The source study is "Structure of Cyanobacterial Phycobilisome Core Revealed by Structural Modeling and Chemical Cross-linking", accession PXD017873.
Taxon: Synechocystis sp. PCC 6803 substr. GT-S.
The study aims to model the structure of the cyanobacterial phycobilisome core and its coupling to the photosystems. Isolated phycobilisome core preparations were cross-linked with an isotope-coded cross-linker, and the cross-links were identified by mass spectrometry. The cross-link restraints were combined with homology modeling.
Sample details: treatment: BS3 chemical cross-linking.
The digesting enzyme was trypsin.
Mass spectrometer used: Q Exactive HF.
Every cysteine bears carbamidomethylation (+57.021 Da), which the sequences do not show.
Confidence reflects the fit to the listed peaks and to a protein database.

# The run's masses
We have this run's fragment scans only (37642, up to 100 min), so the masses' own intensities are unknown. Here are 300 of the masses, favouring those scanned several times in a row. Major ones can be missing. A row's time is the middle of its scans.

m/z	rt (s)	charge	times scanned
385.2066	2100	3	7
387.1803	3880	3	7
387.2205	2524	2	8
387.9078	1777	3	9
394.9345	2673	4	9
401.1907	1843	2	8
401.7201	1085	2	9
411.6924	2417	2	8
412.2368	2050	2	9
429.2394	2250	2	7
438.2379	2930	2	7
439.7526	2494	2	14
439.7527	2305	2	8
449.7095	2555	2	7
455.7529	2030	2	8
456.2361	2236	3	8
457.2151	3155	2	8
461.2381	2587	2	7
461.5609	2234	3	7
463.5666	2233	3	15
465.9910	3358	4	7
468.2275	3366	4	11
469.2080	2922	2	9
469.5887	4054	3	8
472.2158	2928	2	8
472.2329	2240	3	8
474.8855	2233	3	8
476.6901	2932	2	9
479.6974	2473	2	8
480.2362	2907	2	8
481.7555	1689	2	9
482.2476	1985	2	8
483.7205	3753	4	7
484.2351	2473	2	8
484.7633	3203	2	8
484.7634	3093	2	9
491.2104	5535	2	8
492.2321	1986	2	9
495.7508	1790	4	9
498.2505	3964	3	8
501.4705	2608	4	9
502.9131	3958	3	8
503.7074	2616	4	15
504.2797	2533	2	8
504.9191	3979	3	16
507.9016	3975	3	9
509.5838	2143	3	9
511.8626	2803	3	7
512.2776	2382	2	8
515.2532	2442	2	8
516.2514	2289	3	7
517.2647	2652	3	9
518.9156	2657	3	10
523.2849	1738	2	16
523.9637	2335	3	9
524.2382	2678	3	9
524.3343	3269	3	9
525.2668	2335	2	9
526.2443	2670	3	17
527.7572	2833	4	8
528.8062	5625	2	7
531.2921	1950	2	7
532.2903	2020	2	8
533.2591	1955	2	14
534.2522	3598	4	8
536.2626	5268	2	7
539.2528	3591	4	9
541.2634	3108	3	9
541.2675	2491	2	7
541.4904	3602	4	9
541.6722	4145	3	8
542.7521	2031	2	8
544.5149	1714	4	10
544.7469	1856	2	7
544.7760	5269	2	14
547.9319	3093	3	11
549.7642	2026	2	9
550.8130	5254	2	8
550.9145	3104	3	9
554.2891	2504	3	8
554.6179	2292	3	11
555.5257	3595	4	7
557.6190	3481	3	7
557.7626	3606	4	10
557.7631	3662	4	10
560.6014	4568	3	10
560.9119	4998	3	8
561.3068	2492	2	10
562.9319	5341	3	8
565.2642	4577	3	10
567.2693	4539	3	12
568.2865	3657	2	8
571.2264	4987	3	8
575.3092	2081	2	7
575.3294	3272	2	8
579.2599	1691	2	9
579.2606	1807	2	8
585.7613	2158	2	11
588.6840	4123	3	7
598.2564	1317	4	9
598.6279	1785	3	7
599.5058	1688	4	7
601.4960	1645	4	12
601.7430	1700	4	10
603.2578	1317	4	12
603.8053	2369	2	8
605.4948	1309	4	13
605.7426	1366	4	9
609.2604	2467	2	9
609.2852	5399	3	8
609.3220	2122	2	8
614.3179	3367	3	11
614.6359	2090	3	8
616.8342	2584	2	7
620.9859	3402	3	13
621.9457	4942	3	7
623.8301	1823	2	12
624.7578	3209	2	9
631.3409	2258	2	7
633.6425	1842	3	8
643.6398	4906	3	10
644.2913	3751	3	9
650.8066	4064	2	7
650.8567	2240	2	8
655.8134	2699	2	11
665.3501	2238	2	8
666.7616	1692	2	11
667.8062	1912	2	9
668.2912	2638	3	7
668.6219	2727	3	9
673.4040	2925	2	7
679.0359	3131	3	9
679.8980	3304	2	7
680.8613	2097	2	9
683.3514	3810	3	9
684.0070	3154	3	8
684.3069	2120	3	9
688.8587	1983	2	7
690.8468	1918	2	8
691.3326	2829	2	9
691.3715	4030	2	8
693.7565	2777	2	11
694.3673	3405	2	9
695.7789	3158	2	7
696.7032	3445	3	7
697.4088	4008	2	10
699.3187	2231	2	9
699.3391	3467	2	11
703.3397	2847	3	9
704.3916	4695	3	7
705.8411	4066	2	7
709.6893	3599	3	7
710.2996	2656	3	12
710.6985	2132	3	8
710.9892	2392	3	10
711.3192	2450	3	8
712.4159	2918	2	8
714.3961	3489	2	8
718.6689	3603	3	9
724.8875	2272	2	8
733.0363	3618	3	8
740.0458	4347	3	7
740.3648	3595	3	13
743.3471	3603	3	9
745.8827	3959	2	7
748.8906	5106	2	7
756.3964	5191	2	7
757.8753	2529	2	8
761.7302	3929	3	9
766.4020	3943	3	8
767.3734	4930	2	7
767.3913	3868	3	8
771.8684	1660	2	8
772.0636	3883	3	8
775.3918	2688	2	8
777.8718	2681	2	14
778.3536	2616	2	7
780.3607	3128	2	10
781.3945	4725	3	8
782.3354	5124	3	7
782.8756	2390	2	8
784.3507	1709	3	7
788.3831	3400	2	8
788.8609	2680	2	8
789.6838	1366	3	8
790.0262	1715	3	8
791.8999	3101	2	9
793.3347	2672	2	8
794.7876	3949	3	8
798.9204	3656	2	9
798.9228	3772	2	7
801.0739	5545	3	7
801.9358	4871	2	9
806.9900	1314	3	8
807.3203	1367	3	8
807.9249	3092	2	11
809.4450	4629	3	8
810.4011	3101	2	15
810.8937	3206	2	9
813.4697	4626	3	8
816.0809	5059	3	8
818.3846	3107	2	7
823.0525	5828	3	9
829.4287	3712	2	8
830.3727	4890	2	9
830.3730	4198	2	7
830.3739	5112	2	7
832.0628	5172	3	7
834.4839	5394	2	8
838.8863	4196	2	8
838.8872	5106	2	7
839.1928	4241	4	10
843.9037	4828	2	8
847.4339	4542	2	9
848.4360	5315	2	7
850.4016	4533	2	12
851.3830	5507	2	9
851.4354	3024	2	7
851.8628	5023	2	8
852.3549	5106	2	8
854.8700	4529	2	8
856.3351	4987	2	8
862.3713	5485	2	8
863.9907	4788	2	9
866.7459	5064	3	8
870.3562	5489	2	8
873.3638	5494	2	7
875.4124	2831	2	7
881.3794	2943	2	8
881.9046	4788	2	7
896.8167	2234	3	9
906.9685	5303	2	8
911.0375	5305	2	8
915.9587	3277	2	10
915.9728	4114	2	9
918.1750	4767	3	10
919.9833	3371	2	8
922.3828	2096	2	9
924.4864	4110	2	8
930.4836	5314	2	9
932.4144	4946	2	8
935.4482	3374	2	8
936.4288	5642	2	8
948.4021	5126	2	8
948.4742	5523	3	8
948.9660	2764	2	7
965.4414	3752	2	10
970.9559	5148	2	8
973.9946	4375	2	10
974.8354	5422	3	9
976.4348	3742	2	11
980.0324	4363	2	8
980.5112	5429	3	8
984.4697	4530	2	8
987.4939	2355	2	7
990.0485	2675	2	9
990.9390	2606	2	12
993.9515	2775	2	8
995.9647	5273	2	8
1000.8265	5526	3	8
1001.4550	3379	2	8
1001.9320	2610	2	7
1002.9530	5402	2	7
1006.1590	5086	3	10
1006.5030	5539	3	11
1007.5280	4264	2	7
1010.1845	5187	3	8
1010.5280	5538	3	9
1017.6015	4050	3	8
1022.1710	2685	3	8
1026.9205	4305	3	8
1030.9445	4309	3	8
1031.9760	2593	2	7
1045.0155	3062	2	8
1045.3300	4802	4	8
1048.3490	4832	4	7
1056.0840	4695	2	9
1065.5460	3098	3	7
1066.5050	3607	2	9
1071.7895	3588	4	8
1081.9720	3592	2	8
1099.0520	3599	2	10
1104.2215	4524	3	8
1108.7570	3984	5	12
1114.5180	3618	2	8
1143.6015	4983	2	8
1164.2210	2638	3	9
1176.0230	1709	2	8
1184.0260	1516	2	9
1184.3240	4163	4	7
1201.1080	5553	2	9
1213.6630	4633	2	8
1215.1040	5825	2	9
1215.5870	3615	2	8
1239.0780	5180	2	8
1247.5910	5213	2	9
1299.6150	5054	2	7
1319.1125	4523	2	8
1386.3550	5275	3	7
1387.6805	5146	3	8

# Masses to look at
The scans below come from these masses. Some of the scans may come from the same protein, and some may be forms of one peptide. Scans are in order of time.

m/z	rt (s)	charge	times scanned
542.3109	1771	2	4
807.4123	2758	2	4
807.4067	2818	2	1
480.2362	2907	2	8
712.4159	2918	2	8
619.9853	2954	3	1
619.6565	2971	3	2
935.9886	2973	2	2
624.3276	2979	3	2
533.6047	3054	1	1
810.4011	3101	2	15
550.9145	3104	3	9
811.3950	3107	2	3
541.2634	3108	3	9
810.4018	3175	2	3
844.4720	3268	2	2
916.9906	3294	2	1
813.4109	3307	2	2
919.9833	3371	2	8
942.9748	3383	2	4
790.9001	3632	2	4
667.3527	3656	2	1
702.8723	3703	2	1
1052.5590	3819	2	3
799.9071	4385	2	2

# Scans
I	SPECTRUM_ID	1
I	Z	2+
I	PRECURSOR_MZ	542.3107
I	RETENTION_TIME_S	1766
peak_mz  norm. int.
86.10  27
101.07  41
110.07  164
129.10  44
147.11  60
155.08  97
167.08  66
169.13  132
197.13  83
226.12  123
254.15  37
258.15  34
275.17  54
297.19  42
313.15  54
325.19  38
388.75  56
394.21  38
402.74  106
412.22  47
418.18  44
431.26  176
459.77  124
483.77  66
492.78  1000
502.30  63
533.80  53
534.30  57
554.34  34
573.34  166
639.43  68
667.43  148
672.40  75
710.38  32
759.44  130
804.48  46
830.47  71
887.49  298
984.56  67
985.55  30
Peak identities:
m/z 147.11: y1 +K
m/z 275.17: y2 +Q
m/z 431.26: y4 +GV
m/z 502.30: y5 +A
m/z 573.34: y6 +A
m/z 672.40: y7 +V
m/z 759.44: y8 +S
m/z 830.47: y9 +A
m/z 887.49: y10 +G
m/z 492.78: y11++ +P
m/z 197.13: b2 +VP
m/z 254.15: b3 +G
m/z 325.19: b4 +A
m/z 412.22: b5 +S
m/z 710.38: b9
m/z 129.10: y1-H2O
m/z 258.15: y2-NH3
m/z 483.77: y11-H2O++
m/z 394.21: b5-H2O
m/z 169.13: a2
m/z 297.19: a4
m/z 533.80: prec-NH3++
m/z 155.08: PG internal
m/z 226.12: PGA internal
m/z 313.15: PGAS internal
m/z 101.07: Imm-Q
m/z 534.30: prec-NH3++ isotope
Matches: {"VPGASVAAGVQK": "very high, 99%"}
From: C-phycocyanin beta subunit (cpcB, Q54714)

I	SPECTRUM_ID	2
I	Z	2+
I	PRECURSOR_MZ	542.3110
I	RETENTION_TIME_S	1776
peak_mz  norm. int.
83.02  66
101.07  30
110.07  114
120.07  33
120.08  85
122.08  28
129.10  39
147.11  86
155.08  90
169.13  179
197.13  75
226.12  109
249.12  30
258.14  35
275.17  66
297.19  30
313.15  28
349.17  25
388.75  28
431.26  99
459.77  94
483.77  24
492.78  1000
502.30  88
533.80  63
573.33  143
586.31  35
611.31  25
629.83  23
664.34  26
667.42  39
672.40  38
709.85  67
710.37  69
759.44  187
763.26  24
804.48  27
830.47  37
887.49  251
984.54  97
Same precursor as scan 1 and at about the same time. The peaks in common include scan 1's y4, y5, y6, y7, y8, y9, y10 and y11++.
Peak identities:
m/z 147.11: y1 +K
m/z 275.17: y2 +Q
m/z 431.26: y4 +GV
m/z 502.30: y5 +A
m/z 573.33: y6 +A
m/z 672.40: y7 +V
m/z 759.44: y8 +S
m/z 830.47: y9 +A
m/z 887.49: y10 +G
m/z 984.54: y11 +P
m/z 492.78: y11++
m/z 197.13: b2 +VP
m/z 129.10: y1-H2O
m/z 258.14: y2-NH3
m/z 483.77: y11-H2O++
m/z 169.13: a2
m/z 533.80: prec-NH3++
m/z 155.08: PG internal
m/z 226.12: PGA internal
m/z 313.15: PGAS internal
m/z 101.07: Imm-Q
Matches: {"VPGASVAAGVQK": "very high, 99%"}
From: C-phycocyanin beta subunit (cpcB, Q54714)

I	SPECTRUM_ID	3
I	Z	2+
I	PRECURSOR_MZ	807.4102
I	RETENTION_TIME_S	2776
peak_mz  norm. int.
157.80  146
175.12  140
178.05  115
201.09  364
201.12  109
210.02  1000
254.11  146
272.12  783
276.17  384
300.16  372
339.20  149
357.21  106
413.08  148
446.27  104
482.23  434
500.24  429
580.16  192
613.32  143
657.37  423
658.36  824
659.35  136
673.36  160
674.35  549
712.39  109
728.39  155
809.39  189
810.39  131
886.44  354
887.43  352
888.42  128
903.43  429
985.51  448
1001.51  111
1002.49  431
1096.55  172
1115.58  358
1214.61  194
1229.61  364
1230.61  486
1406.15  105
Peak identities: none
Matches: no peptide assigned

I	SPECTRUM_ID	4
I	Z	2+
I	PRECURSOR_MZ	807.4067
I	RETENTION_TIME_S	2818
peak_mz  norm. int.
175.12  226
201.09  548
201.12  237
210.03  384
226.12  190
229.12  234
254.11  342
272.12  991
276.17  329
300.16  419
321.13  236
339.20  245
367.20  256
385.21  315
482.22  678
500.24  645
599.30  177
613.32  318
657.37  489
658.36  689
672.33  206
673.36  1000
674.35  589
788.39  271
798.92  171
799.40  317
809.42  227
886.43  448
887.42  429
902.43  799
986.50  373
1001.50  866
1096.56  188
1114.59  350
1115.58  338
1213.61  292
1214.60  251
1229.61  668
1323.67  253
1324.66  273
Peak identities:
m/z 175.12: y1 +R
m/z 276.17: y2 +T
m/z 673.36: y6
m/z 788.39: y7 +D
m/z 902.43: y8 +N
m/z 1001.50: y9 +V
m/z 1114.59: y10 +I
m/z 1229.61: y11 +D
m/z 201.09: b2 +EA
m/z 272.12: b3 +A
m/z 385.21: b4 +L
m/z 500.24: b5 +D
m/z 613.32: b6 +I
m/z 1096.56: y10-H2O
m/z 254.11: b3-H2O
m/z 367.20: b4-H2O
m/z 482.22: b5-H2O
m/z 201.12: LD-CO internal
m/z 229.12: LD internal
m/z 300.16: ALD internal
Matches: {"EAALDIVNDP[Oxidation]NGITR": "moderate, 70%", "something unlisted": "very low, 30%"}
From: C-phycocyanin beta subunit (cpcB, Q54714), if the peptide is right

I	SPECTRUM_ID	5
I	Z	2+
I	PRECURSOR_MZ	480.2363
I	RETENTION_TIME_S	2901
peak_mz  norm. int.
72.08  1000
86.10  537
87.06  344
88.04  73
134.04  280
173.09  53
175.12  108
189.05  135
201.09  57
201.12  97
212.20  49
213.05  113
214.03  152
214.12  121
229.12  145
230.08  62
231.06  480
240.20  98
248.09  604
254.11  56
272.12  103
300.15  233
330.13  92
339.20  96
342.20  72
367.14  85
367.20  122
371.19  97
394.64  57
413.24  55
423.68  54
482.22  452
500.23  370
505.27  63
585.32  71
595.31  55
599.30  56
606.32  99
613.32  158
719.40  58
Peak identities:
m/z 134.04: y1 +D
m/z 248.09: y2 +N
m/z 201.09: b2 +EA
m/z 272.12: b3 +A
m/z 500.23: b5 +LD
m/z 613.32: b6 +I
m/z 230.08: y2-H2O
m/z 231.06: y2-NH3
m/z 330.13: y3-NH3
m/z 254.11: b3-H2O
m/z 367.20: b4-H2O
m/z 482.22: b5-H2O
m/z 595.31: b6-H2O
m/z 173.09: a2
m/z 585.32: a6
m/z 201.12: LD-CO internal
m/z 214.12: VN internal
m/z 229.12: LD internal
m/z 300.15: ALD internal
m/z 342.20: LDI internal
m/z 371.19: AALD internal
m/z 413.24: ALDI internal
m/z 72.08: Imm-V
m/z 86.10: Imm-L/I
m/z 87.06: Imm-N
m/z 88.04: Imm-D
Matches: {"EAALDIVND": "very high, 99%"}
From: C-phycocyanin beta subunit (cpcB, Q54714)

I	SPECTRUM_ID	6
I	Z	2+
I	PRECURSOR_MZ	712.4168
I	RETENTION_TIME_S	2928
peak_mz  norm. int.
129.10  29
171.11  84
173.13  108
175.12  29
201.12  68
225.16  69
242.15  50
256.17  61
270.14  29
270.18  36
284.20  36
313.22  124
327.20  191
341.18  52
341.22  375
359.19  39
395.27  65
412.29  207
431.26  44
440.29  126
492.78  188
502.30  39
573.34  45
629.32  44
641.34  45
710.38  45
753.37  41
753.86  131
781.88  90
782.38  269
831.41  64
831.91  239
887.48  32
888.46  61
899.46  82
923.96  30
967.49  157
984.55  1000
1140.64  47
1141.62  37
Compared with scan 2, this peptide measures about 340.21 Da heavier. Shared peaks include scan 2's y4, y5, y6, y11 and y11++.
Peak identities:
m/z 431.26: y4
m/z 502.30: y5 +A
m/z 573.34: y6 +A
m/z 984.55: y11
m/z 492.78: y11++
m/z 1140.64: y13 +GV
m/z 171.11: b2 +VA
m/z 284.20: b3 +L
m/z 341.22: b4 +G
m/z 440.29: b5 +V
m/z 129.10: y1-H2O
m/z 313.22: a4
m/z 412.29: a5
m/z 242.15: ALG internal
m/z 270.18: LGV internal
Matches: {"VALGVPGASVAAGVQK": "very high, 99%"}
From: C-phycocyanin beta subunit (cpcB, Q54714)

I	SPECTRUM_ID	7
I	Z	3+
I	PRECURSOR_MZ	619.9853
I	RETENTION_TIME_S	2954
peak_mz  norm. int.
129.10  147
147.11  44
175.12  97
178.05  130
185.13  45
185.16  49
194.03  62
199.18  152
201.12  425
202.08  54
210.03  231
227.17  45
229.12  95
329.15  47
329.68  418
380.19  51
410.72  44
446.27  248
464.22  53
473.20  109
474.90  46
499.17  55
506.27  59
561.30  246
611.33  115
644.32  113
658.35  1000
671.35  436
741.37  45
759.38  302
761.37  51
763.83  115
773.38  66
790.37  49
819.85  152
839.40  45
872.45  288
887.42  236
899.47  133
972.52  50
Peak identities:
m/z 175.12: y1 +R
m/z 446.27: y4 +GIT
m/z 561.30: y5 +N[Deamidated]
m/z 658.35: y6 +P
m/z 329.68: y6++
m/z 773.38: y7 +D
m/z 887.42: y8 +N
m/z 759.38: b7
m/z 380.19: b7++
m/z 872.45: b8 +I
m/z 185.13: AL internal
m/z 201.12: LD-CO internal
m/z 229.12: LD internal
m/z 329.15: VND internal
Matches: {"MKEAALDIVNDPN[Deamidated]GITR": "very high, 98%"}
From: C-phycocyanin beta subunit (cpcB, Q54714)

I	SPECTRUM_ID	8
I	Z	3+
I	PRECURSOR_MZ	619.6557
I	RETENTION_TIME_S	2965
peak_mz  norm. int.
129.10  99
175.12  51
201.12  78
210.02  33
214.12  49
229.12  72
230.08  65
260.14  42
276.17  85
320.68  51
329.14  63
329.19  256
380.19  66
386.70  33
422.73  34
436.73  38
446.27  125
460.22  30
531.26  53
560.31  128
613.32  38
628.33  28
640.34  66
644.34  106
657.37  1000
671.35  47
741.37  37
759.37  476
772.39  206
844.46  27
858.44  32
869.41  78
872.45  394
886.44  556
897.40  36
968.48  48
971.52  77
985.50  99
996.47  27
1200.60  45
Compared with scan 7, this peptide measures about 0.99 Da lighter. Shared peaks include that scan's b7, b7++, b8, y1 and y4. Shifted by that mass, divided by the ion's charge: that scan's y5 to 560.31, y6 to 657.37, y6++ to 329.19, y7 to 772.39, y8 to 886.44.
Peak identities:
m/z 175.12: y1 +R
m/z 276.17: y2 +T
m/z 446.27: y4 +GI
m/z 560.31: y5 +N
m/z 657.37: y6 +P
m/z 329.19: y6++
m/z 772.39: y7 +D
m/z 386.70: y7++
m/z 886.44: y8 +N
m/z 985.50: y9 +V
m/z 260.14: b2 +MK
m/z 460.22: b4 +EA
m/z 531.26: b5 +A
m/z 644.34: b6 +L
m/z 759.37: b7 +D
m/z 380.19: b7++
m/z 872.45: b8 +I
m/z 436.73: b8++
m/z 971.52: b9 +V
m/z 1200.60: b11 +ND
m/z 640.34: y6-NH3
m/z 320.68: y6-NH3++
m/z 869.41: y8-NH3
m/z 968.48: y9-NH3
m/z 844.46: a8
m/z 201.12: LD-CO internal
m/z 214.12: VN internal
m/z 229.12: LD internal
m/z 230.08: ND internal
m/z 329.14: VND internal
Matches: {"MKEAALDIVNDPNGITR": "very high, 99%"}
From: C-phycocyanin beta subunit (cpcB, Q54714)

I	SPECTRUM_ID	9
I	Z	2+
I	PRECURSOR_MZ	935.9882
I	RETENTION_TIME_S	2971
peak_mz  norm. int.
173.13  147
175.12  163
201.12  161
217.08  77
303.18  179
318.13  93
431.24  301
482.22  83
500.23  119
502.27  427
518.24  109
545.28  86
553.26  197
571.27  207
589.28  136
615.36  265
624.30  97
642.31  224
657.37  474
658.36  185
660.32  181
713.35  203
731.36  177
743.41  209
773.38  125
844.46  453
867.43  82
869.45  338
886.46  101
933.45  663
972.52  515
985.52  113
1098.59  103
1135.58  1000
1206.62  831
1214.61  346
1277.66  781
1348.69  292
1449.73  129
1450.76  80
Peak identities:
m/z 175.12: y1 +R
m/z 657.37: y6
m/z 1098.59: y10
m/z 545.28: b5
m/z 658.36: b6 +L
m/z 773.38: b7 +D
m/z 886.46: b8 +I
m/z 985.52: b9 +V
m/z 1214.61: b11 +ND
m/z 713.35: b13++ +PN
m/z 1450.76: y14-H2O
m/z 869.45: b8-NH3
Matches: {"MK[Methyl]EAALDIVNDPNGITR": "low, 45%", "MKE[Methyl]AALDIVNDPNGITR": "low, 45%"}
Positional isomers that this scan does not fully resolve.
From: C-phycocyanin beta subunit (cpcB, Q54714)

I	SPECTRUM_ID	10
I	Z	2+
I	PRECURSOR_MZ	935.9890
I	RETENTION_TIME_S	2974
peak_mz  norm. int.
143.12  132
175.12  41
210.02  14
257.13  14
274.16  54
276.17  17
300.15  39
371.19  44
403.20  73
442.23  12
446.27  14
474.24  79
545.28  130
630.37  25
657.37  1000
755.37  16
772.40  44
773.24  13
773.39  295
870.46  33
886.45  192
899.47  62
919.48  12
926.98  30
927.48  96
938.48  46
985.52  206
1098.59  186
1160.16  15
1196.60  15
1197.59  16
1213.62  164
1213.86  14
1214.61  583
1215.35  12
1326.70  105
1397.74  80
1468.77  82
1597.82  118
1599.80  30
Against scan 8, this peptide measures about 14.02 Da heavier. Recurring here: that scan's y1, y2, y4, y6 and y7. Shifted by that mass: scan 8's b2 to 274.16, b4 to 474.24, b5 to 545.28, b7 to 773.39, b11 to 1214.61.
Peak identities:
m/z 175.12: y1 +R
m/z 276.17: y2 +T
m/z 446.27: y4 +GI
m/z 657.37: y6 +PN
m/z 772.40: y7 +D
m/z 1098.59: y10 +IVN
m/z 1213.62: y11 +D
m/z 1326.70: y12 +L
m/z 1397.74: y13 +A
m/z 1468.77: y14 +A
m/z 1597.82: y15 +E
m/z 870.46: y16++ +K[Methyl]
m/z 274.16: b2 +MK[Methyl]
m/z 403.20: b3 +E
m/z 474.24: b4 +A
m/z 545.28: b5 +A
m/z 773.39: b7 +LD
m/z 1214.61: b11
m/z 257.13: b2-NH3
m/z 755.37: b7-H2O
m/z 1196.60: b11-H2O
m/z 1197.59: b11-NH3
m/z 926.98: prec-H2O++
m/z 927.48: prec-NH3++
m/z 300.15: ALD internal
m/z 371.19: AALD internal
m/z 442.23: DIVN internal
Matches: {"MK[Methyl]EAALDIVNDPNGITR": "high, 90%"}
From: C-phycocyanin beta subunit (cpcB, Q54714)

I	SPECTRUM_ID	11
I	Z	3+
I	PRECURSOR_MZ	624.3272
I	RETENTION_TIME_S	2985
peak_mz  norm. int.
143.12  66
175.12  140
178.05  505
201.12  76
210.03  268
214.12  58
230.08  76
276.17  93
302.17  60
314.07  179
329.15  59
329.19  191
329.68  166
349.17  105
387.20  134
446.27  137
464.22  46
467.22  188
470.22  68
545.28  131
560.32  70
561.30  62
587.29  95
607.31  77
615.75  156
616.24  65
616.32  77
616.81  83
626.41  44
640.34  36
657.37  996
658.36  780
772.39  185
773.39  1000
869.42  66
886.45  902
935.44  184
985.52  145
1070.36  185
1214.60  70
Peak identities:
m/z 175.12: y1 +R
m/z 276.17: y2 +T
m/z 446.27: y4 +GI
m/z 560.32: y5 +N
m/z 657.37: y6 +P
m/z 329.19: y6++
m/z 772.39: y7 +D
m/z 607.31: y11++
m/z 545.28: b5
m/z 658.36: b6 +L
m/z 329.68: b6++
m/z 773.39: b7 +D
m/z 387.20: b7++
m/z 1214.60: b11
m/z 640.34: b6-H2O
m/z 214.12: VN internal
m/z 230.08: ND internal
m/z 329.15: VND internal
Matches: {"MK[Methyl]EAALDIVNDPNGITR": "low, 45%", "MKE[Methyl]AALDIVNDPNGITR": "low, 45%", "something unlisted": "very low, 10%"}
Positional isomers that this scan does not fully resolve.
From: C-phycocyanin beta subunit (cpcB, Q54714)

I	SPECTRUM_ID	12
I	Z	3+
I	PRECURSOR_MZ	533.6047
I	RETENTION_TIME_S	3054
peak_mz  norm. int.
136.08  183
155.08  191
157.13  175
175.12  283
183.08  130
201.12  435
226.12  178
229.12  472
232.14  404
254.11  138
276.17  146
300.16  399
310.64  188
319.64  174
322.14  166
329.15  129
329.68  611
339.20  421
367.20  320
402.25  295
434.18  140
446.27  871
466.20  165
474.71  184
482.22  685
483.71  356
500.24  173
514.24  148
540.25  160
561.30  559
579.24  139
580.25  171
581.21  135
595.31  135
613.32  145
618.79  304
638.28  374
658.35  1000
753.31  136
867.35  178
Compared with scan 7, this peptide measures about 259.14 Da lighter. Recurring here: scan 7's y1, y4, y5, y6 and y6++. Moved by the same mass: that scan's b7 to 500.24 (b5 here), b8 to 613.32 (b6 here).
Peak identities:
m/z 175.12: y1 +R
m/z 276.17: y2 +T
m/z 446.27: y4 +GI
m/z 561.30: y5 +N[Deamidated]
m/z 658.35: y6 +P
m/z 329.68: y6++
m/z 500.24: b5
m/z 613.32: b6 +I
m/z 183.08: b2-H2O
m/z 254.11: b3-H2O
m/z 367.20: b4-H2O
m/z 482.22: b5-H2O
m/z 595.31: b6-H2O
m/z 201.12: LD-CO internal
m/z 229.12: LD internal
m/z 300.16: ALD internal
m/z 329.15: VND internal
Matches: {"EAALDIVNDPN[Deamidated]GITR": "very high, 99%"}
From: C-phycocyanin beta subunit (cpcB, Q54714)

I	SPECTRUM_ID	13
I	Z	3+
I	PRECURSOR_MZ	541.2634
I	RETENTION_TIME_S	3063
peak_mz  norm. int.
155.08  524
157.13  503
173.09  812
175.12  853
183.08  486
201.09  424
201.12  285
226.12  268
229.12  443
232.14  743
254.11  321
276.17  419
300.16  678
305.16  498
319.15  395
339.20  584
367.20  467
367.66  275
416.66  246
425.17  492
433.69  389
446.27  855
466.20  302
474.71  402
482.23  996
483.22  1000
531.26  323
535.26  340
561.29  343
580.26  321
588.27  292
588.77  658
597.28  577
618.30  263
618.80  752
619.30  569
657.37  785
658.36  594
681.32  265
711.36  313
Peak identities:
m/z 175.12: y1 +R
m/z 276.17: y2 +T
m/z 446.27: y4 +GI
m/z 657.37: y6 +PN
m/z 619.30: y11++
m/z 711.36: y13++ +AL
m/z 201.09: b2 +EA
m/z 183.08: b2-H2O
m/z 254.11: b3-H2O
m/z 367.20: b4-H2O
m/z 482.23: b5-H2O
m/z 173.09: a2
m/z 535.26: prec-H2O+++
m/z 300.16: ALD internal
Matches: {"EAALDIVNDPNGITR, carrying an aluminium ion in place of three protons (+23.958 Da) at an undetermined site": "low, 40%", "something unlisted": "low, 60%"}
From: C-phycocyanin beta subunit (cpcB, Q54714), if the peptide is right

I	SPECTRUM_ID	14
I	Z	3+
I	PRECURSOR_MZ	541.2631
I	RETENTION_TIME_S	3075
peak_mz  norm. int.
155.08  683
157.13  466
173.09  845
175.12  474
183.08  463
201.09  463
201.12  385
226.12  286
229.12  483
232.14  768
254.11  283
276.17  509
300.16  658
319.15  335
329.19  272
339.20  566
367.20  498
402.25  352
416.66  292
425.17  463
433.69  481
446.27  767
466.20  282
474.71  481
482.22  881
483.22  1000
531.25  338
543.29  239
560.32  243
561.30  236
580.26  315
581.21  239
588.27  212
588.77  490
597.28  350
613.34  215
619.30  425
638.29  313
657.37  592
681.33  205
Compared with scan 12, this peptide measures about 22.98 Da heavier. The peaks in common include scan 12's y1, y2 and y4.
Peak identities:
m/z 175.12: y1 +R
m/z 276.17: y2 +T
m/z 446.27: y4 +GI
m/z 560.32: y5 +N
m/z 657.37: y6 +P
m/z 329.19: y6++
m/z 201.09: b2 +EA
m/z 543.29: y5-NH3
m/z 183.08: b2-H2O
m/z 254.11: b3-H2O
m/z 367.20: b4-H2O
m/z 482.22: b5-H2O
m/z 173.09: a2
m/z 300.16: ALD internal
Matches: {"EAALDIVNDPNGITR plus an aluminium ion in place of three protons (+23.958 Da), site not determined": "high, 90%"}
From: C-phycocyanin beta subunit (cpcB, Q54714)

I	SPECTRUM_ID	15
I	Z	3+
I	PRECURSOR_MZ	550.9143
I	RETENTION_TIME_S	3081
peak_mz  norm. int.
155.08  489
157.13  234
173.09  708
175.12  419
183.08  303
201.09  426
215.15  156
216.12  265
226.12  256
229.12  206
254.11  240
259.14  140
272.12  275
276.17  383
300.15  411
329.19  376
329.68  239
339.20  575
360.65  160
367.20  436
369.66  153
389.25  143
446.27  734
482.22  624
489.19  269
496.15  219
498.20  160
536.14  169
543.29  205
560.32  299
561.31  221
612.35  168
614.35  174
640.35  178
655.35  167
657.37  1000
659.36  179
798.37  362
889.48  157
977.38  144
Relative to scan 14, this peptide measures about 28.95 Da heavier. The peaks in common include scan 14's b2, y1, y2, y4, y5, y6 and y6++.
Peak identities:
m/z 175.12: y1 +R
m/z 276.17: y2 +T
m/z 389.25: y3 +I
m/z 446.27: y4 +G
m/z 560.32: y5 +N
m/z 657.37: y6 +P
m/z 329.19: y6++
m/z 201.09: b2 +EA
m/z 272.12: b3 +A
m/z 259.14: y2-NH3
m/z 543.29: y5-NH3
m/z 640.35: y6-NH3
m/z 183.08: b2-H2O
m/z 254.11: b3-H2O
m/z 367.20: b4-H2O
m/z 482.22: b5-H2O
m/z 173.09: a2
m/z 229.12: LD internal
m/z 300.15: ALD internal
Matches: {"EAALDIVNDPNGITR, carrying an iron(III) ion in place of three protons (+52.911 Da) at an undetermined site": "high, 90%"}
From: C-phycocyanin beta subunit (cpcB, Q54714)

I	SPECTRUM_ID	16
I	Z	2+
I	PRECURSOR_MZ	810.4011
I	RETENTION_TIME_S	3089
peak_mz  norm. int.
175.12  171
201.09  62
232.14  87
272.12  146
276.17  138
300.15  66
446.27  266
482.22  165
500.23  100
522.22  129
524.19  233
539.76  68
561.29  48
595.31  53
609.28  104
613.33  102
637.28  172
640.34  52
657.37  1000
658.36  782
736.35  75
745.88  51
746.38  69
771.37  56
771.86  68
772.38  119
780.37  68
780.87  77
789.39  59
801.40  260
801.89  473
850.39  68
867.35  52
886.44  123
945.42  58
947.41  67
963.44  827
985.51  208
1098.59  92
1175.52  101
Compared with scan 14, the neutral mass is about 1.98 Da lighter. Recurring here: that scan's b2, y1, y2, y4 and y6.
Peak identities:
m/z 175.12: y1 +R
m/z 276.17: y2 +T
m/z 446.27: y4 +GI
m/z 657.37: y6 +PN
m/z 886.44: y8 +ND
m/z 985.51: y9 +V
m/z 1098.59: y10 +I
m/z 745.88: y14++
m/z 201.09: b2 +EA
m/z 272.12: b3 +A
m/z 522.22: b5 +LD[Cation:Na]
m/z 963.44: b9
m/z 640.34: y6-NH3
m/z 945.42: b9-H2O
m/z 801.40: prec-H2O++
m/z 801.89: prec-NH3++
m/z 746.38: y14++ isotope
Matches: {"EAALDIVNDPNGITR, carrying a sodium ion in place of a proton (+21.982 Da) at an undetermined site": "high, 90%"}
From: C-phycocyanin beta subunit (cpcB, Q54714)

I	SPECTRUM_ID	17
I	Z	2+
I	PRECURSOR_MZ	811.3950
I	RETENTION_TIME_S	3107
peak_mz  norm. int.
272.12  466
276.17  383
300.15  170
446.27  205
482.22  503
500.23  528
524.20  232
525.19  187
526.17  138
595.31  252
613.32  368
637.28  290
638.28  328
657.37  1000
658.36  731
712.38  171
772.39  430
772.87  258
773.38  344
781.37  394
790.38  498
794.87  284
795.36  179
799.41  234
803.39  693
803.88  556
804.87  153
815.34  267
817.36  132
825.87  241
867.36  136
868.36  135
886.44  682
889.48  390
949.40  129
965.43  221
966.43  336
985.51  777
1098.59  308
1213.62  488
Same neutral mass as scan 14, at another charge. A modification may sit on another residue here, which would move the fragments between the two sites. The peaks in common include scan 14's y2, y4 and y6.
Peak identities:
m/z 276.17: y2 +TR
m/z 446.27: y4 +GI
m/z 657.37: y6 +PN
m/z 886.44: y8 +ND
m/z 985.51: y9 +V
m/z 1098.59: y10 +I
m/z 1213.62: y11 +D
m/z 524.20: b5
m/z 637.28: b6 +I
m/z 300.15: ALD internal
Matches: {"EAALDIVNDPNGITR plus an aluminium ion in place of three protons (+23.958 Da), site not determined": "high, 90%"}
From: C-phycocyanin beta subunit (cpcB, Q54714)

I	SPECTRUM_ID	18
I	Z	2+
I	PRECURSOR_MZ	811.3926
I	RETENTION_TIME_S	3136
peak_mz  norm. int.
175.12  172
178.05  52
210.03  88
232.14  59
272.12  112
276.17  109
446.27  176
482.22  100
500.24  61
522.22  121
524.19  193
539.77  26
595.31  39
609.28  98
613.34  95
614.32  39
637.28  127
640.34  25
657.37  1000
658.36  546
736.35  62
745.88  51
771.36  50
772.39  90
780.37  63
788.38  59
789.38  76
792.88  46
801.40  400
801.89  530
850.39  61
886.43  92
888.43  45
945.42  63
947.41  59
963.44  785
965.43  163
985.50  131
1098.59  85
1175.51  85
Same neutral mass as scan 14, at another charge. A modification may sit on another residue here, which would move the fragments between the two sites. Shared peaks include scan 14's y1, y2, y4 and y6.
Peak identities:
m/z 175.12: y1 +R
m/z 276.17: y2 +T
m/z 446.27: y4 +GI
m/z 657.37: y6 +PN
m/z 772.39: y7 +D
m/z 886.43: y8 +N
m/z 985.50: y9 +V
m/z 1098.59: y10 +I
m/z 272.12: b3 +EAA
m/z 524.19: b5 +LD[Cation:Al]
m/z 637.28: b6 +I
m/z 736.35: b7 +V
m/z 850.39: b8 +N
m/z 640.34: y6-NH3
m/z 947.41: b9-H2O
m/z 609.28: a6
Matches: {"EAALDIVNDPNGITR, carrying an aluminium ion in place of three protons (+23.958 Da) at an undetermined site": "high, 90%"}
From: C-phycocyanin beta subunit (cpcB, Q54714)

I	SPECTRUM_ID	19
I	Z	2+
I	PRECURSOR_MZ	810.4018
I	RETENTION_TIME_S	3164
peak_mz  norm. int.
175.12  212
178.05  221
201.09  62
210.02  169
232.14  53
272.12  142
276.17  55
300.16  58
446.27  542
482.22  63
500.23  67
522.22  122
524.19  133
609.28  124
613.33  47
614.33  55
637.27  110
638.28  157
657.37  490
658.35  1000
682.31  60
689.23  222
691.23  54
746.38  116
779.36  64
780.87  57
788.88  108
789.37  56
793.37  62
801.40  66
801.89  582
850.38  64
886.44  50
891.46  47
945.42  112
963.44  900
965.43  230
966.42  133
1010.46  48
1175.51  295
Same precursor as scan 16. Shared peaks include scan 16's b3, b5, b9, y1, y2, y4, y6 and y8.
Peak identities:
m/z 175.12: y1 +R
m/z 276.17: y2 +T
m/z 446.27: y4 +GI
m/z 657.37: y6 +PN
m/z 886.44: y8 +ND
m/z 201.09: b2 +EA
m/z 272.12: b3 +A
m/z 522.22: b5 +LD[Cation:Na]
m/z 963.44: b9
m/z 945.42: b9-H2O
m/z 801.40: prec-H2O++
m/z 801.89: prec-NH3++
Matches: {"EAALDIVNDPNGITR, carrying a sodium ion in place of a proton (+21.982 Da) at an undetermined site": "high, 90%"}
From: C-phycocyanin beta subunit (cpcB, Q54714)

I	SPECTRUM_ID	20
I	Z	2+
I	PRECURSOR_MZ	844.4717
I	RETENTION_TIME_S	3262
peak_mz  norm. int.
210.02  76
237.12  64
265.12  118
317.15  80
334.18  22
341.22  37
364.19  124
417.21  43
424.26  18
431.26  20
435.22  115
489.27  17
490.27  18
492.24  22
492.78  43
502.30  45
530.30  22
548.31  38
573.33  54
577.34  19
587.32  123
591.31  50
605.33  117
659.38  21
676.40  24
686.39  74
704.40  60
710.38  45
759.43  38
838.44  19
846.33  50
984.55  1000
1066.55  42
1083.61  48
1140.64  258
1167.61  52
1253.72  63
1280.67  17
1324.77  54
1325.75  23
Against scan 6, this peptide measures about 264.11 Da heavier. Shared peaks include that scan's y4, y5, y6, y11, y11++ and y13. Moved by the same mass: scan 6's b2 to 435.22 (b4 here), b3 to 548.31 (b5 here), b4 to 605.33 (b6 here), b5 to 704.40 (b7 here).
Peak identities:
m/z 431.26: y4
m/z 502.30: y5 +A
m/z 573.33: y6 +A
m/z 759.43: y8 +SV
m/z 984.55: y11 +PGA
m/z 492.78: y11++
m/z 1083.61: y12 +V
m/z 1140.64: y13 +G
m/z 1253.72: y14 +L
m/z 1324.77: y15 +A
m/z 265.12: b2 +TY
m/z 364.19: b3 +V
m/z 435.22: b4 +A
m/z 548.31: b5 +L
m/z 605.33: b6 +G
m/z 704.40: b7 +V
m/z 417.21: b4-H2O
m/z 530.30: b5-H2O
m/z 587.32: b6-H2O
m/z 686.39: b7-H2O
m/z 237.12: a2
m/z 577.34: a6
m/z 676.40: a7
m/z 334.18: YVA internal
m/z 341.22: VALG internal
Matches: {"TYVALGVPGASVAAGVQK": "very high, 99%"}
From: C-phycocyanin beta subunit (cpcB, Q54714)

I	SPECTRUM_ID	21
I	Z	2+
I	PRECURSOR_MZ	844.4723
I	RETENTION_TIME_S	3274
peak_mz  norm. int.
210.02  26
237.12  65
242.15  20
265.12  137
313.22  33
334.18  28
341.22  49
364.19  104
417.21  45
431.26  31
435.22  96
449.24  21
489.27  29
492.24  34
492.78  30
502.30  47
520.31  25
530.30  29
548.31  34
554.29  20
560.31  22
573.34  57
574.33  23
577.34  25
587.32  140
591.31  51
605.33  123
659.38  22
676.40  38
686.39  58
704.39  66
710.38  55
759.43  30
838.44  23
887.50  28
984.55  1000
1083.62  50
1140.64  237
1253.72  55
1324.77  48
The same precursor as scan 20 and at about the same time. Shared peaks include scan 20's y6, y8, y11, y11++, y12, y13, y14 and y15.
Peak identities:
m/z 431.26: y4
m/z 502.30: y5 +A
m/z 573.34: y6 +A
m/z 759.43: y8 +SV
m/z 887.50: y10 +GA
m/z 984.55: y11 +P
m/z 492.78: y11++
m/z 1083.62: y12 +V
m/z 1140.64: y13 +G
m/z 1253.72: y14 +L
m/z 1324.77: y15 +A
m/z 265.12: b2 +TY
m/z 364.19: b3 +V
m/z 435.22: b4 +A
m/z 548.31: b5 +L
m/z 605.33: b6 +G
m/z 704.39: b7 +V
m/z 417.21: b4-H2O
m/z 530.30: b5-H2O
m/z 587.32: b6-H2O
m/z 686.39: b7-H2O
m/z 237.12: a2
m/z 520.31: a5
m/z 577.34: a6
m/z 676.40: a7
m/z 242.15: ALG internal
m/z 334.18: YVA internal
m/z 341.22: VALG internal
Matches: {"TYVALGVPGASVAAGVQK": "very high, 99%"}
From: C-phycocyanin beta subunit (cpcB, Q54714)

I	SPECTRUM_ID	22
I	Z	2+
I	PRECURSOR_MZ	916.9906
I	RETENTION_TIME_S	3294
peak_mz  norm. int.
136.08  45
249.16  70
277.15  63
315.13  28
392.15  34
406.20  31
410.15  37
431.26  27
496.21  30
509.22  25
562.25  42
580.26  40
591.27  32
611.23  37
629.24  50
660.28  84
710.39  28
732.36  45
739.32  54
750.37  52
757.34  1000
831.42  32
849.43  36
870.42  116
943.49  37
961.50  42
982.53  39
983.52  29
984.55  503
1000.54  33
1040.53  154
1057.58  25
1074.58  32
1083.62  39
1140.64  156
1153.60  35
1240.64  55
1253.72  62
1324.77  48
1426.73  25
Peak identities: none
Matches: unknown

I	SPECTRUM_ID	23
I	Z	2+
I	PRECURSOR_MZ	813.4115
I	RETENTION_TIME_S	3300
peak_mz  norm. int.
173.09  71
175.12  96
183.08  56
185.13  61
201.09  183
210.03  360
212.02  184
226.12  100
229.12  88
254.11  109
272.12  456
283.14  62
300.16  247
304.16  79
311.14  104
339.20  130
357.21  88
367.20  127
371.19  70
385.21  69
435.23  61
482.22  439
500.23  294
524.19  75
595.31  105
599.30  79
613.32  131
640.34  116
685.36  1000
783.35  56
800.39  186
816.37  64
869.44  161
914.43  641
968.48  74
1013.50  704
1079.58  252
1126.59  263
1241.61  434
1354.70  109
Against scan 19, the neutral mass is about 6.02 Da heavier. The peaks in common include scan 19's b2, b3 and y1.
Peak identities:
m/z 175.12: y1 +R
m/z 304.16: y2 +T[Formyl]
m/z 685.36: y6
m/z 800.39: y7 +D
m/z 914.43: y8 +N
m/z 1013.50: y9 +V
m/z 1126.59: y10 +I
m/z 1241.61: y11 +D
m/z 1354.70: y12 +L
m/z 201.09: b2 +EA
m/z 272.12: b3 +A
m/z 385.21: b4 +L
m/z 500.23: b5 +D
m/z 613.32: b6 +I
m/z 183.08: b2-H2O
m/z 254.11: b3-H2O
m/z 367.20: b4-H2O
m/z 482.22: b5-H2O
m/z 595.31: b6-H2O
m/z 173.09: a2
m/z 357.21: a4
m/z 185.13: AL internal
m/z 229.12: LD internal
m/z 300.16: ALD internal
m/z 371.19: AALD internal
Matches: {"EAALDIVNDPNGIT[Formyl]R": "high, 90%"}
From: C-phycocyanin beta subunit (cpcB, Q54714)

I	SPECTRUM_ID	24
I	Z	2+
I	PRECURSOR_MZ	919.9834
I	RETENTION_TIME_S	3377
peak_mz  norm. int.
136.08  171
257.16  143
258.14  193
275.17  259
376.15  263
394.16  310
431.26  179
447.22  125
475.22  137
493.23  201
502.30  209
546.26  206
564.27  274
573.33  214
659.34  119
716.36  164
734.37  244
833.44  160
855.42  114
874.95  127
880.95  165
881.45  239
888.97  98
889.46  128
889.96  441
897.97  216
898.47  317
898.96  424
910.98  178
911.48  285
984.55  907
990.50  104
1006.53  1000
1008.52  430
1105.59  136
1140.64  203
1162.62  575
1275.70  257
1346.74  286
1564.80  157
Peak identities: none
Matches: no reliable match

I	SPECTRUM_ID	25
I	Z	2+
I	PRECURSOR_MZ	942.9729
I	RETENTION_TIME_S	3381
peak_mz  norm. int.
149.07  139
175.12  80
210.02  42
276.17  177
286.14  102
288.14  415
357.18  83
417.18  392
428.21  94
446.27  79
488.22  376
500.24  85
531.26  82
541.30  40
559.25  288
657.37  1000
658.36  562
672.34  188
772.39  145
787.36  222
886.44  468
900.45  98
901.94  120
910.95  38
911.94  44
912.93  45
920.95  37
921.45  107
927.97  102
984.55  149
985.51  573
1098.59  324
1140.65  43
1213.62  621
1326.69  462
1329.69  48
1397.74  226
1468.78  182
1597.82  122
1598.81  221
Against scan 8, this peptide measures about 27.99 Da heavier. Recurring here: that scan's y1, y2, y4, y6, y7, y8 and y9. Moved by the same mass: that scan's b4 to 488.22, b5 to 559.25, b6 to 672.34, b7 to 787.36, b8 to 900.45.
Peak identities:
m/z 175.12: y1 +R
m/z 276.17: y2 +T
m/z 446.27: y4 +GI
m/z 657.37: y6 +PN
m/z 772.39: y7 +D
m/z 886.44: y8 +N
m/z 985.51: y9 +V
m/z 1098.59: y10 +I
m/z 1213.62: y11 +D
m/z 1326.69: y12 +L
m/z 1397.74: y13 +A
m/z 1468.78: y14 +A
m/z 1597.82: y15 +E
m/z 288.14: b2 +MK[Formyl]
m/z 417.18: b3 +E
m/z 488.22: b4 +A
m/z 559.25: b5 +A
m/z 672.34: b6 +L
m/z 787.36: b7 +D
m/z 900.45: b8 +I
m/z 531.26: a5
m/z 286.14: K[Formyl]E internal
m/z 357.18: K[Formyl]EA internal
m/z 428.21: K[Formyl]EAA internal
m/z 1598.81: y15 isotope
Matches: {"MK[Formyl]EAALDIVNDPNGITR": "moderate, 70%", "[Formyl]-MKEAALDIVNDPNGITR": "very low, 20%"}
Positional isomers that this scan does not fully resolve.
From: C-phycocyanin beta subunit (cpcB, Q54714)

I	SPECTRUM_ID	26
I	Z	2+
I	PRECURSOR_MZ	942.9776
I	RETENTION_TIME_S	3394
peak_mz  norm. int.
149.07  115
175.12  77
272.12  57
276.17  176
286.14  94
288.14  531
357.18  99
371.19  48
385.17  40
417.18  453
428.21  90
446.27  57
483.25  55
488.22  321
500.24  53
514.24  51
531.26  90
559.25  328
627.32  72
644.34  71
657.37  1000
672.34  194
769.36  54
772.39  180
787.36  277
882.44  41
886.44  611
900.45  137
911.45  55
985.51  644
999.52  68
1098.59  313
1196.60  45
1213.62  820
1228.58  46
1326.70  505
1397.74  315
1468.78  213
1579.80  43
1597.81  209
Peak identities:
m/z 175.12: y1 +R
m/z 276.17: y2 +T
m/z 446.27: y4 +GI
m/z 657.37: y6 +PN
m/z 772.39: y7 +D
m/z 886.44: y8 +N
m/z 985.51: y9 +V
m/z 1098.59: y10 +I
m/z 1213.62: y11 +D
m/z 1326.70: y12 +L
m/z 1397.74: y13 +A
m/z 1468.78: y14 +A
m/z 1597.81: y15 +E
m/z 288.14: b2 +[Formyl]-MK
m/z 417.18: b3 +E
m/z 488.22: b4 +A
m/z 559.25: b5 +A
m/z 672.34: b6 +L
m/z 787.36: b7 +D
m/z 900.45: b8 +I
m/z 999.52: b9 +V
m/z 1228.58: b11 +ND
m/z 1196.60: y11-NH3
m/z 1579.80: y15-H2O
m/z 769.36: b7-H2O
m/z 882.44: b8-H2O
m/z 531.26: a5
m/z 644.34: a6
m/z 272.12: EAA internal
m/z 371.19: AALD internal
m/z 483.25: PNGIT internal
Matches: {"[Formyl]-MKEAALDIVNDPNGITR": "low, 50%", "MK[Formyl]EAALDIVNDPNGITR": "low, 40%"}
Positional isomers that this scan does not fully resolve.
From: C-phycocyanin beta subunit (cpcB, Q54714)

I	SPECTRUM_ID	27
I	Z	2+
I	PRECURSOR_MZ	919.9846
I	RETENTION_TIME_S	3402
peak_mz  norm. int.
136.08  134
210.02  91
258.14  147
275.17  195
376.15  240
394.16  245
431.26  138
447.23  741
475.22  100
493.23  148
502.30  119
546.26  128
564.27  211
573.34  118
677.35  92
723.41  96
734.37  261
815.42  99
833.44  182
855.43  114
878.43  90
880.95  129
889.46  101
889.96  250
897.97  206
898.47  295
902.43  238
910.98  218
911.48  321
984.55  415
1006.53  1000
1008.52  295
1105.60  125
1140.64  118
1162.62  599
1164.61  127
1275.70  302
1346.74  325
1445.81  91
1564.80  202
Peak identities: none
Matches: unknown

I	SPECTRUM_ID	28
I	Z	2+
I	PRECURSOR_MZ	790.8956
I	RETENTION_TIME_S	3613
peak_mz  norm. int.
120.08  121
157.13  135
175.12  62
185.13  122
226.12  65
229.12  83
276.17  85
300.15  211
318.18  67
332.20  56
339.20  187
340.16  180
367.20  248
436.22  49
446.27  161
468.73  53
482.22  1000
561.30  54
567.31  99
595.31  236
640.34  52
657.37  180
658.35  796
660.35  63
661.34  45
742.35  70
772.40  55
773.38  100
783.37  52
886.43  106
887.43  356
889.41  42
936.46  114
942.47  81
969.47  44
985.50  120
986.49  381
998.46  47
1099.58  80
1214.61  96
Peak identities: none
Matches: no confident match

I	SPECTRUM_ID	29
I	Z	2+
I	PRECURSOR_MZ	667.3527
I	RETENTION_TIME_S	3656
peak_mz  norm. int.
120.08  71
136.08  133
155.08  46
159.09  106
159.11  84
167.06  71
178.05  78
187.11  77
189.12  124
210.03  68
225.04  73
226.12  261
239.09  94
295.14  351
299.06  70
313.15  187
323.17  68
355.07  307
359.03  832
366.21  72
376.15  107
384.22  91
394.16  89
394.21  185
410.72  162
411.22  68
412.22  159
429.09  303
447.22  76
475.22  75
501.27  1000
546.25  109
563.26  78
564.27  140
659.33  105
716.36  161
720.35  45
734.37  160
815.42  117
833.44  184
Peak identities:
m/z 189.12: y2 +VA
m/z 501.27: y6
m/z 394.16: b3 +ETY
m/z 564.27: b5 +VA
m/z 734.37: b7 +LG
m/z 833.44: b8 +V
m/z 376.15: b3-H2O
m/z 475.22: b4-H2O
m/z 546.25: b5-H2O
m/z 716.36: b7-H2O
m/z 815.42: b8-H2O
m/z 226.12: PGA internal
m/z 313.15: PGAS internal
m/z 412.22: PGASV internal
m/z 136.08: Imm-Y
Matches: {"ETYVALGVPGASVA": "high, 90%"}
From: C-phycocyanin beta subunit (cpcB, Q54714)

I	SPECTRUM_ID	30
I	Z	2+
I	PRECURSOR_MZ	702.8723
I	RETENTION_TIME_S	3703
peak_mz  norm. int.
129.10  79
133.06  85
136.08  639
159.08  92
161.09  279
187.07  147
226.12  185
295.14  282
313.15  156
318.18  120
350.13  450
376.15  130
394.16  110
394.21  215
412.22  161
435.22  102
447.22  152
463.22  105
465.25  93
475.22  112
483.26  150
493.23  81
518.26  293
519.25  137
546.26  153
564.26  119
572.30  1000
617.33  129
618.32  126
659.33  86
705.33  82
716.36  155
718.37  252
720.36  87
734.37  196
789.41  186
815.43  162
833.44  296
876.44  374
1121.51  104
Compared with scan 29, the neutral mass is about 71.04 Da heavier. Recurring here: scan 29's b3, b5, b7 and b8. Shifted by that mass: that scan's y6 to 572.30 (y7 here).
Peak identities:
m/z 161.09: y2 +AA
m/z 572.30: y7
m/z 394.16: b3 +ETY
m/z 493.23: b4 +V
m/z 564.26: b5 +A
m/z 734.37: b7 +LG
m/z 833.44: b8 +V
m/z 376.15: b3-H2O
m/z 475.22: b4-H2O
m/z 546.26: b5-H2O
m/z 716.36: b7-H2O
m/z 815.43: b8-H2O
m/z 159.08: AS internal
m/z 226.12: PGA internal
m/z 313.15: PGAS internal
m/z 412.22: PGASV internal
m/z 435.22: TYVA internal
m/z 483.26: PGASVA internal
m/z 136.08: Imm-Y
Matches: {"ETYVALGVPGASVAA": "high, 90%"}
From: C-phycocyanin beta subunit (cpcB, Q54714)

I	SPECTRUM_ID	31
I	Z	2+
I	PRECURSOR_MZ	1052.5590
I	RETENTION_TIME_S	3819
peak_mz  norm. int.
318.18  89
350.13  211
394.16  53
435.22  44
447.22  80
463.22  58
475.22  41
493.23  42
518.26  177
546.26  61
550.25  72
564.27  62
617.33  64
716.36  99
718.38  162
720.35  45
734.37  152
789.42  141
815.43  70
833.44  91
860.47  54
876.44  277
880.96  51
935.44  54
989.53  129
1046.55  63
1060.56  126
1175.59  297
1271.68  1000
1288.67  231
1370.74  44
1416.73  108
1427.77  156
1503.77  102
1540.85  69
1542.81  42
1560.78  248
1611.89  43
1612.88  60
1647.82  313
Against scan 30, the neutral mass is about 699.37 Da heavier. Recurring here: that scan's b3, b4, b5, b7 and b8. Moved by the same mass: that scan's y2 to 860.47 (y8 here), y7 to 1271.68 (y13 here).
Peak identities:
m/z 860.47: y8
m/z 1271.68: y13
m/z 1370.74: y14 +V
m/z 1427.77: y15 +G
m/z 1540.85: y16 +L
m/z 1611.89: y17 +A
m/z 394.16: b3 +ETY
m/z 493.23: b4 +V
m/z 564.27: b5 +A
m/z 734.37: b7 +LG
m/z 833.44: b8 +V
m/z 1542.81: b17
m/z 475.22: b4-H2O
m/z 546.26: b5-H2O
m/z 716.36: b7-H2O
m/z 815.43: b8-H2O
m/z 435.22: TYVA internal
Matches: {"ETYVALGVPGASVAAGVQK[Formyl]MK": "high, 85%", "something unlisted": "very low, 15%"}
From: C-phycocyanin beta subunit (cpcB, Q54714)

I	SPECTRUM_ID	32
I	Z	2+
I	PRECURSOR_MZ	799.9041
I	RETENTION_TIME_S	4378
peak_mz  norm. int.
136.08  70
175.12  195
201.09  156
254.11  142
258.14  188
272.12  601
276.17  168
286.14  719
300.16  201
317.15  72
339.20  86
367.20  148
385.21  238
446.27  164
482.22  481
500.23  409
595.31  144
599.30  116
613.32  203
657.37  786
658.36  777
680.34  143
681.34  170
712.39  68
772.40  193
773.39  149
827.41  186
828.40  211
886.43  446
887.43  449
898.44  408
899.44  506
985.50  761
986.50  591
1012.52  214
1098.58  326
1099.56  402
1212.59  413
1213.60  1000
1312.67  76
The same neutral mass as scan 12, in a different charge state, but 22 min later. A modification may sit on another residue here, which would move the fragments between the two sites. Recurring here: that scan's b5, b6, y1, y2 and y4.
Peak identities:
m/z 175.12: y1 +R
m/z 276.17: y2 +T
m/z 446.27: y4 +GI
m/z 657.37: y6 +PN
m/z 772.40: y7 +D
m/z 887.43: y8 +N[Deamidated]
m/z 986.50: y9 +V
m/z 1099.56: y10 +I
m/z 201.09: b2 +EA
m/z 272.12: b3 +A
m/z 385.21: b4 +L
m/z 500.23: b5 +D
m/z 613.32: b6 +I
m/z 712.39: b7 +V
m/z 827.41: b8 +N[Deamidated]
m/z 599.30: y11-NH3++
m/z 254.11: b3-H2O
m/z 367.20: b4-H2O
m/z 482.22: b5-H2O
m/z 595.31: b6-H2O
m/z 300.16: ALD internal
Matches: {"EAALDIVN[Deamidated]DPNGITR": "low, 55%", "EAALDIVNDPNGITR isolated at M+1": "very low, 30%", "EAALDIVNDPN[Deamidated]GITR": "very low, 10%"}
From: C-phycocyanin beta subunit (cpcB, Q54714)

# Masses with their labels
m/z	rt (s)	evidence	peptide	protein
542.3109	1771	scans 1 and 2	VPGASVAAGVQK	cpcB
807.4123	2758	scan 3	unassigned	-
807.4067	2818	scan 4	EAALDIVNDP[Oxidation]NGITR (uncertain)	cpcB, if the peptide is right
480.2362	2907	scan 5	EAALDIVND	cpcB
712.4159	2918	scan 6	VALGVPGASVAAGVQK	cpcB
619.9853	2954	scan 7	MKEAALDIVNDPN[Deamidated]GITR	cpcB
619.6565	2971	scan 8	MKEAALDIVNDPNGITR	cpcB
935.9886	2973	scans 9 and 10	MK[Methyl]EAALDIVNDPNGITR	cpcB
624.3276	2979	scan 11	MK[Methyl]EAALDIVNDPNGITR (site uncertain)	cpcB
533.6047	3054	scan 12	EAALDIVNDPN[Deamidated]GITR	cpcB
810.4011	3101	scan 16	EAALDIVNDPNGITR plus a sodium ion in place of a proton (+21.982 Da), site not determined	cpcB
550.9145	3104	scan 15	EAALDIVNDPNGITR + an iron(III) ion in place of three protons (+52.911 Da) (site open)	cpcB
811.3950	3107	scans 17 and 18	EAALDIVNDPNGITR plus an aluminium ion in place of three protons (+23.958 Da), site not determined	cpcB
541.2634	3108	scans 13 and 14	EAALDIVNDPNGITR and an aluminium ion in place of three protons (+23.958 Da), position not fixed by the fragments	cpcB
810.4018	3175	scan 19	EAALDIVNDPNGITR, carrying a sodium ion in place of a proton (+21.982 Da) at an undetermined site	cpcB
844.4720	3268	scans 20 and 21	TYVALGVPGASVAAGVQK	cpcB
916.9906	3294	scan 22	unassigned	-
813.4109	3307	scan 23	EAALDIVNDPNGIT[Formyl]R	cpcB
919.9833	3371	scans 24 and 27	unassigned	-
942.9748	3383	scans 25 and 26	MK[Formyl]EAALDIVNDPNGITR (site uncertain)	cpcB
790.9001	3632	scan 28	unassigned	-
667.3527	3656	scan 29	ETYVALGVPGASVA	cpcB
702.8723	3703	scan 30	ETYVALGVPGASVAA	cpcB
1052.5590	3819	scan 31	ETYVALGVPGASVAAGVQK[Formyl]MK	cpcB
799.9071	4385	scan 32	EAALDIVN[Deamidated]DPNGITR (modification uncertain)	cpcB

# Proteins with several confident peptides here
- Scans 1, 2, 5, 6, 7, 8, 9, 10, 11, 12, 14, 15, 16, 17, 18, 19, 20, 21, 23, 25, 26, 29, 30, 31 and 32: 9 peptides of C-phycocyanin beta subunit (cpcB, Q54714). These scans cover residues 115-150 of its 172 residues. Scans 4 and 13 may belong here too.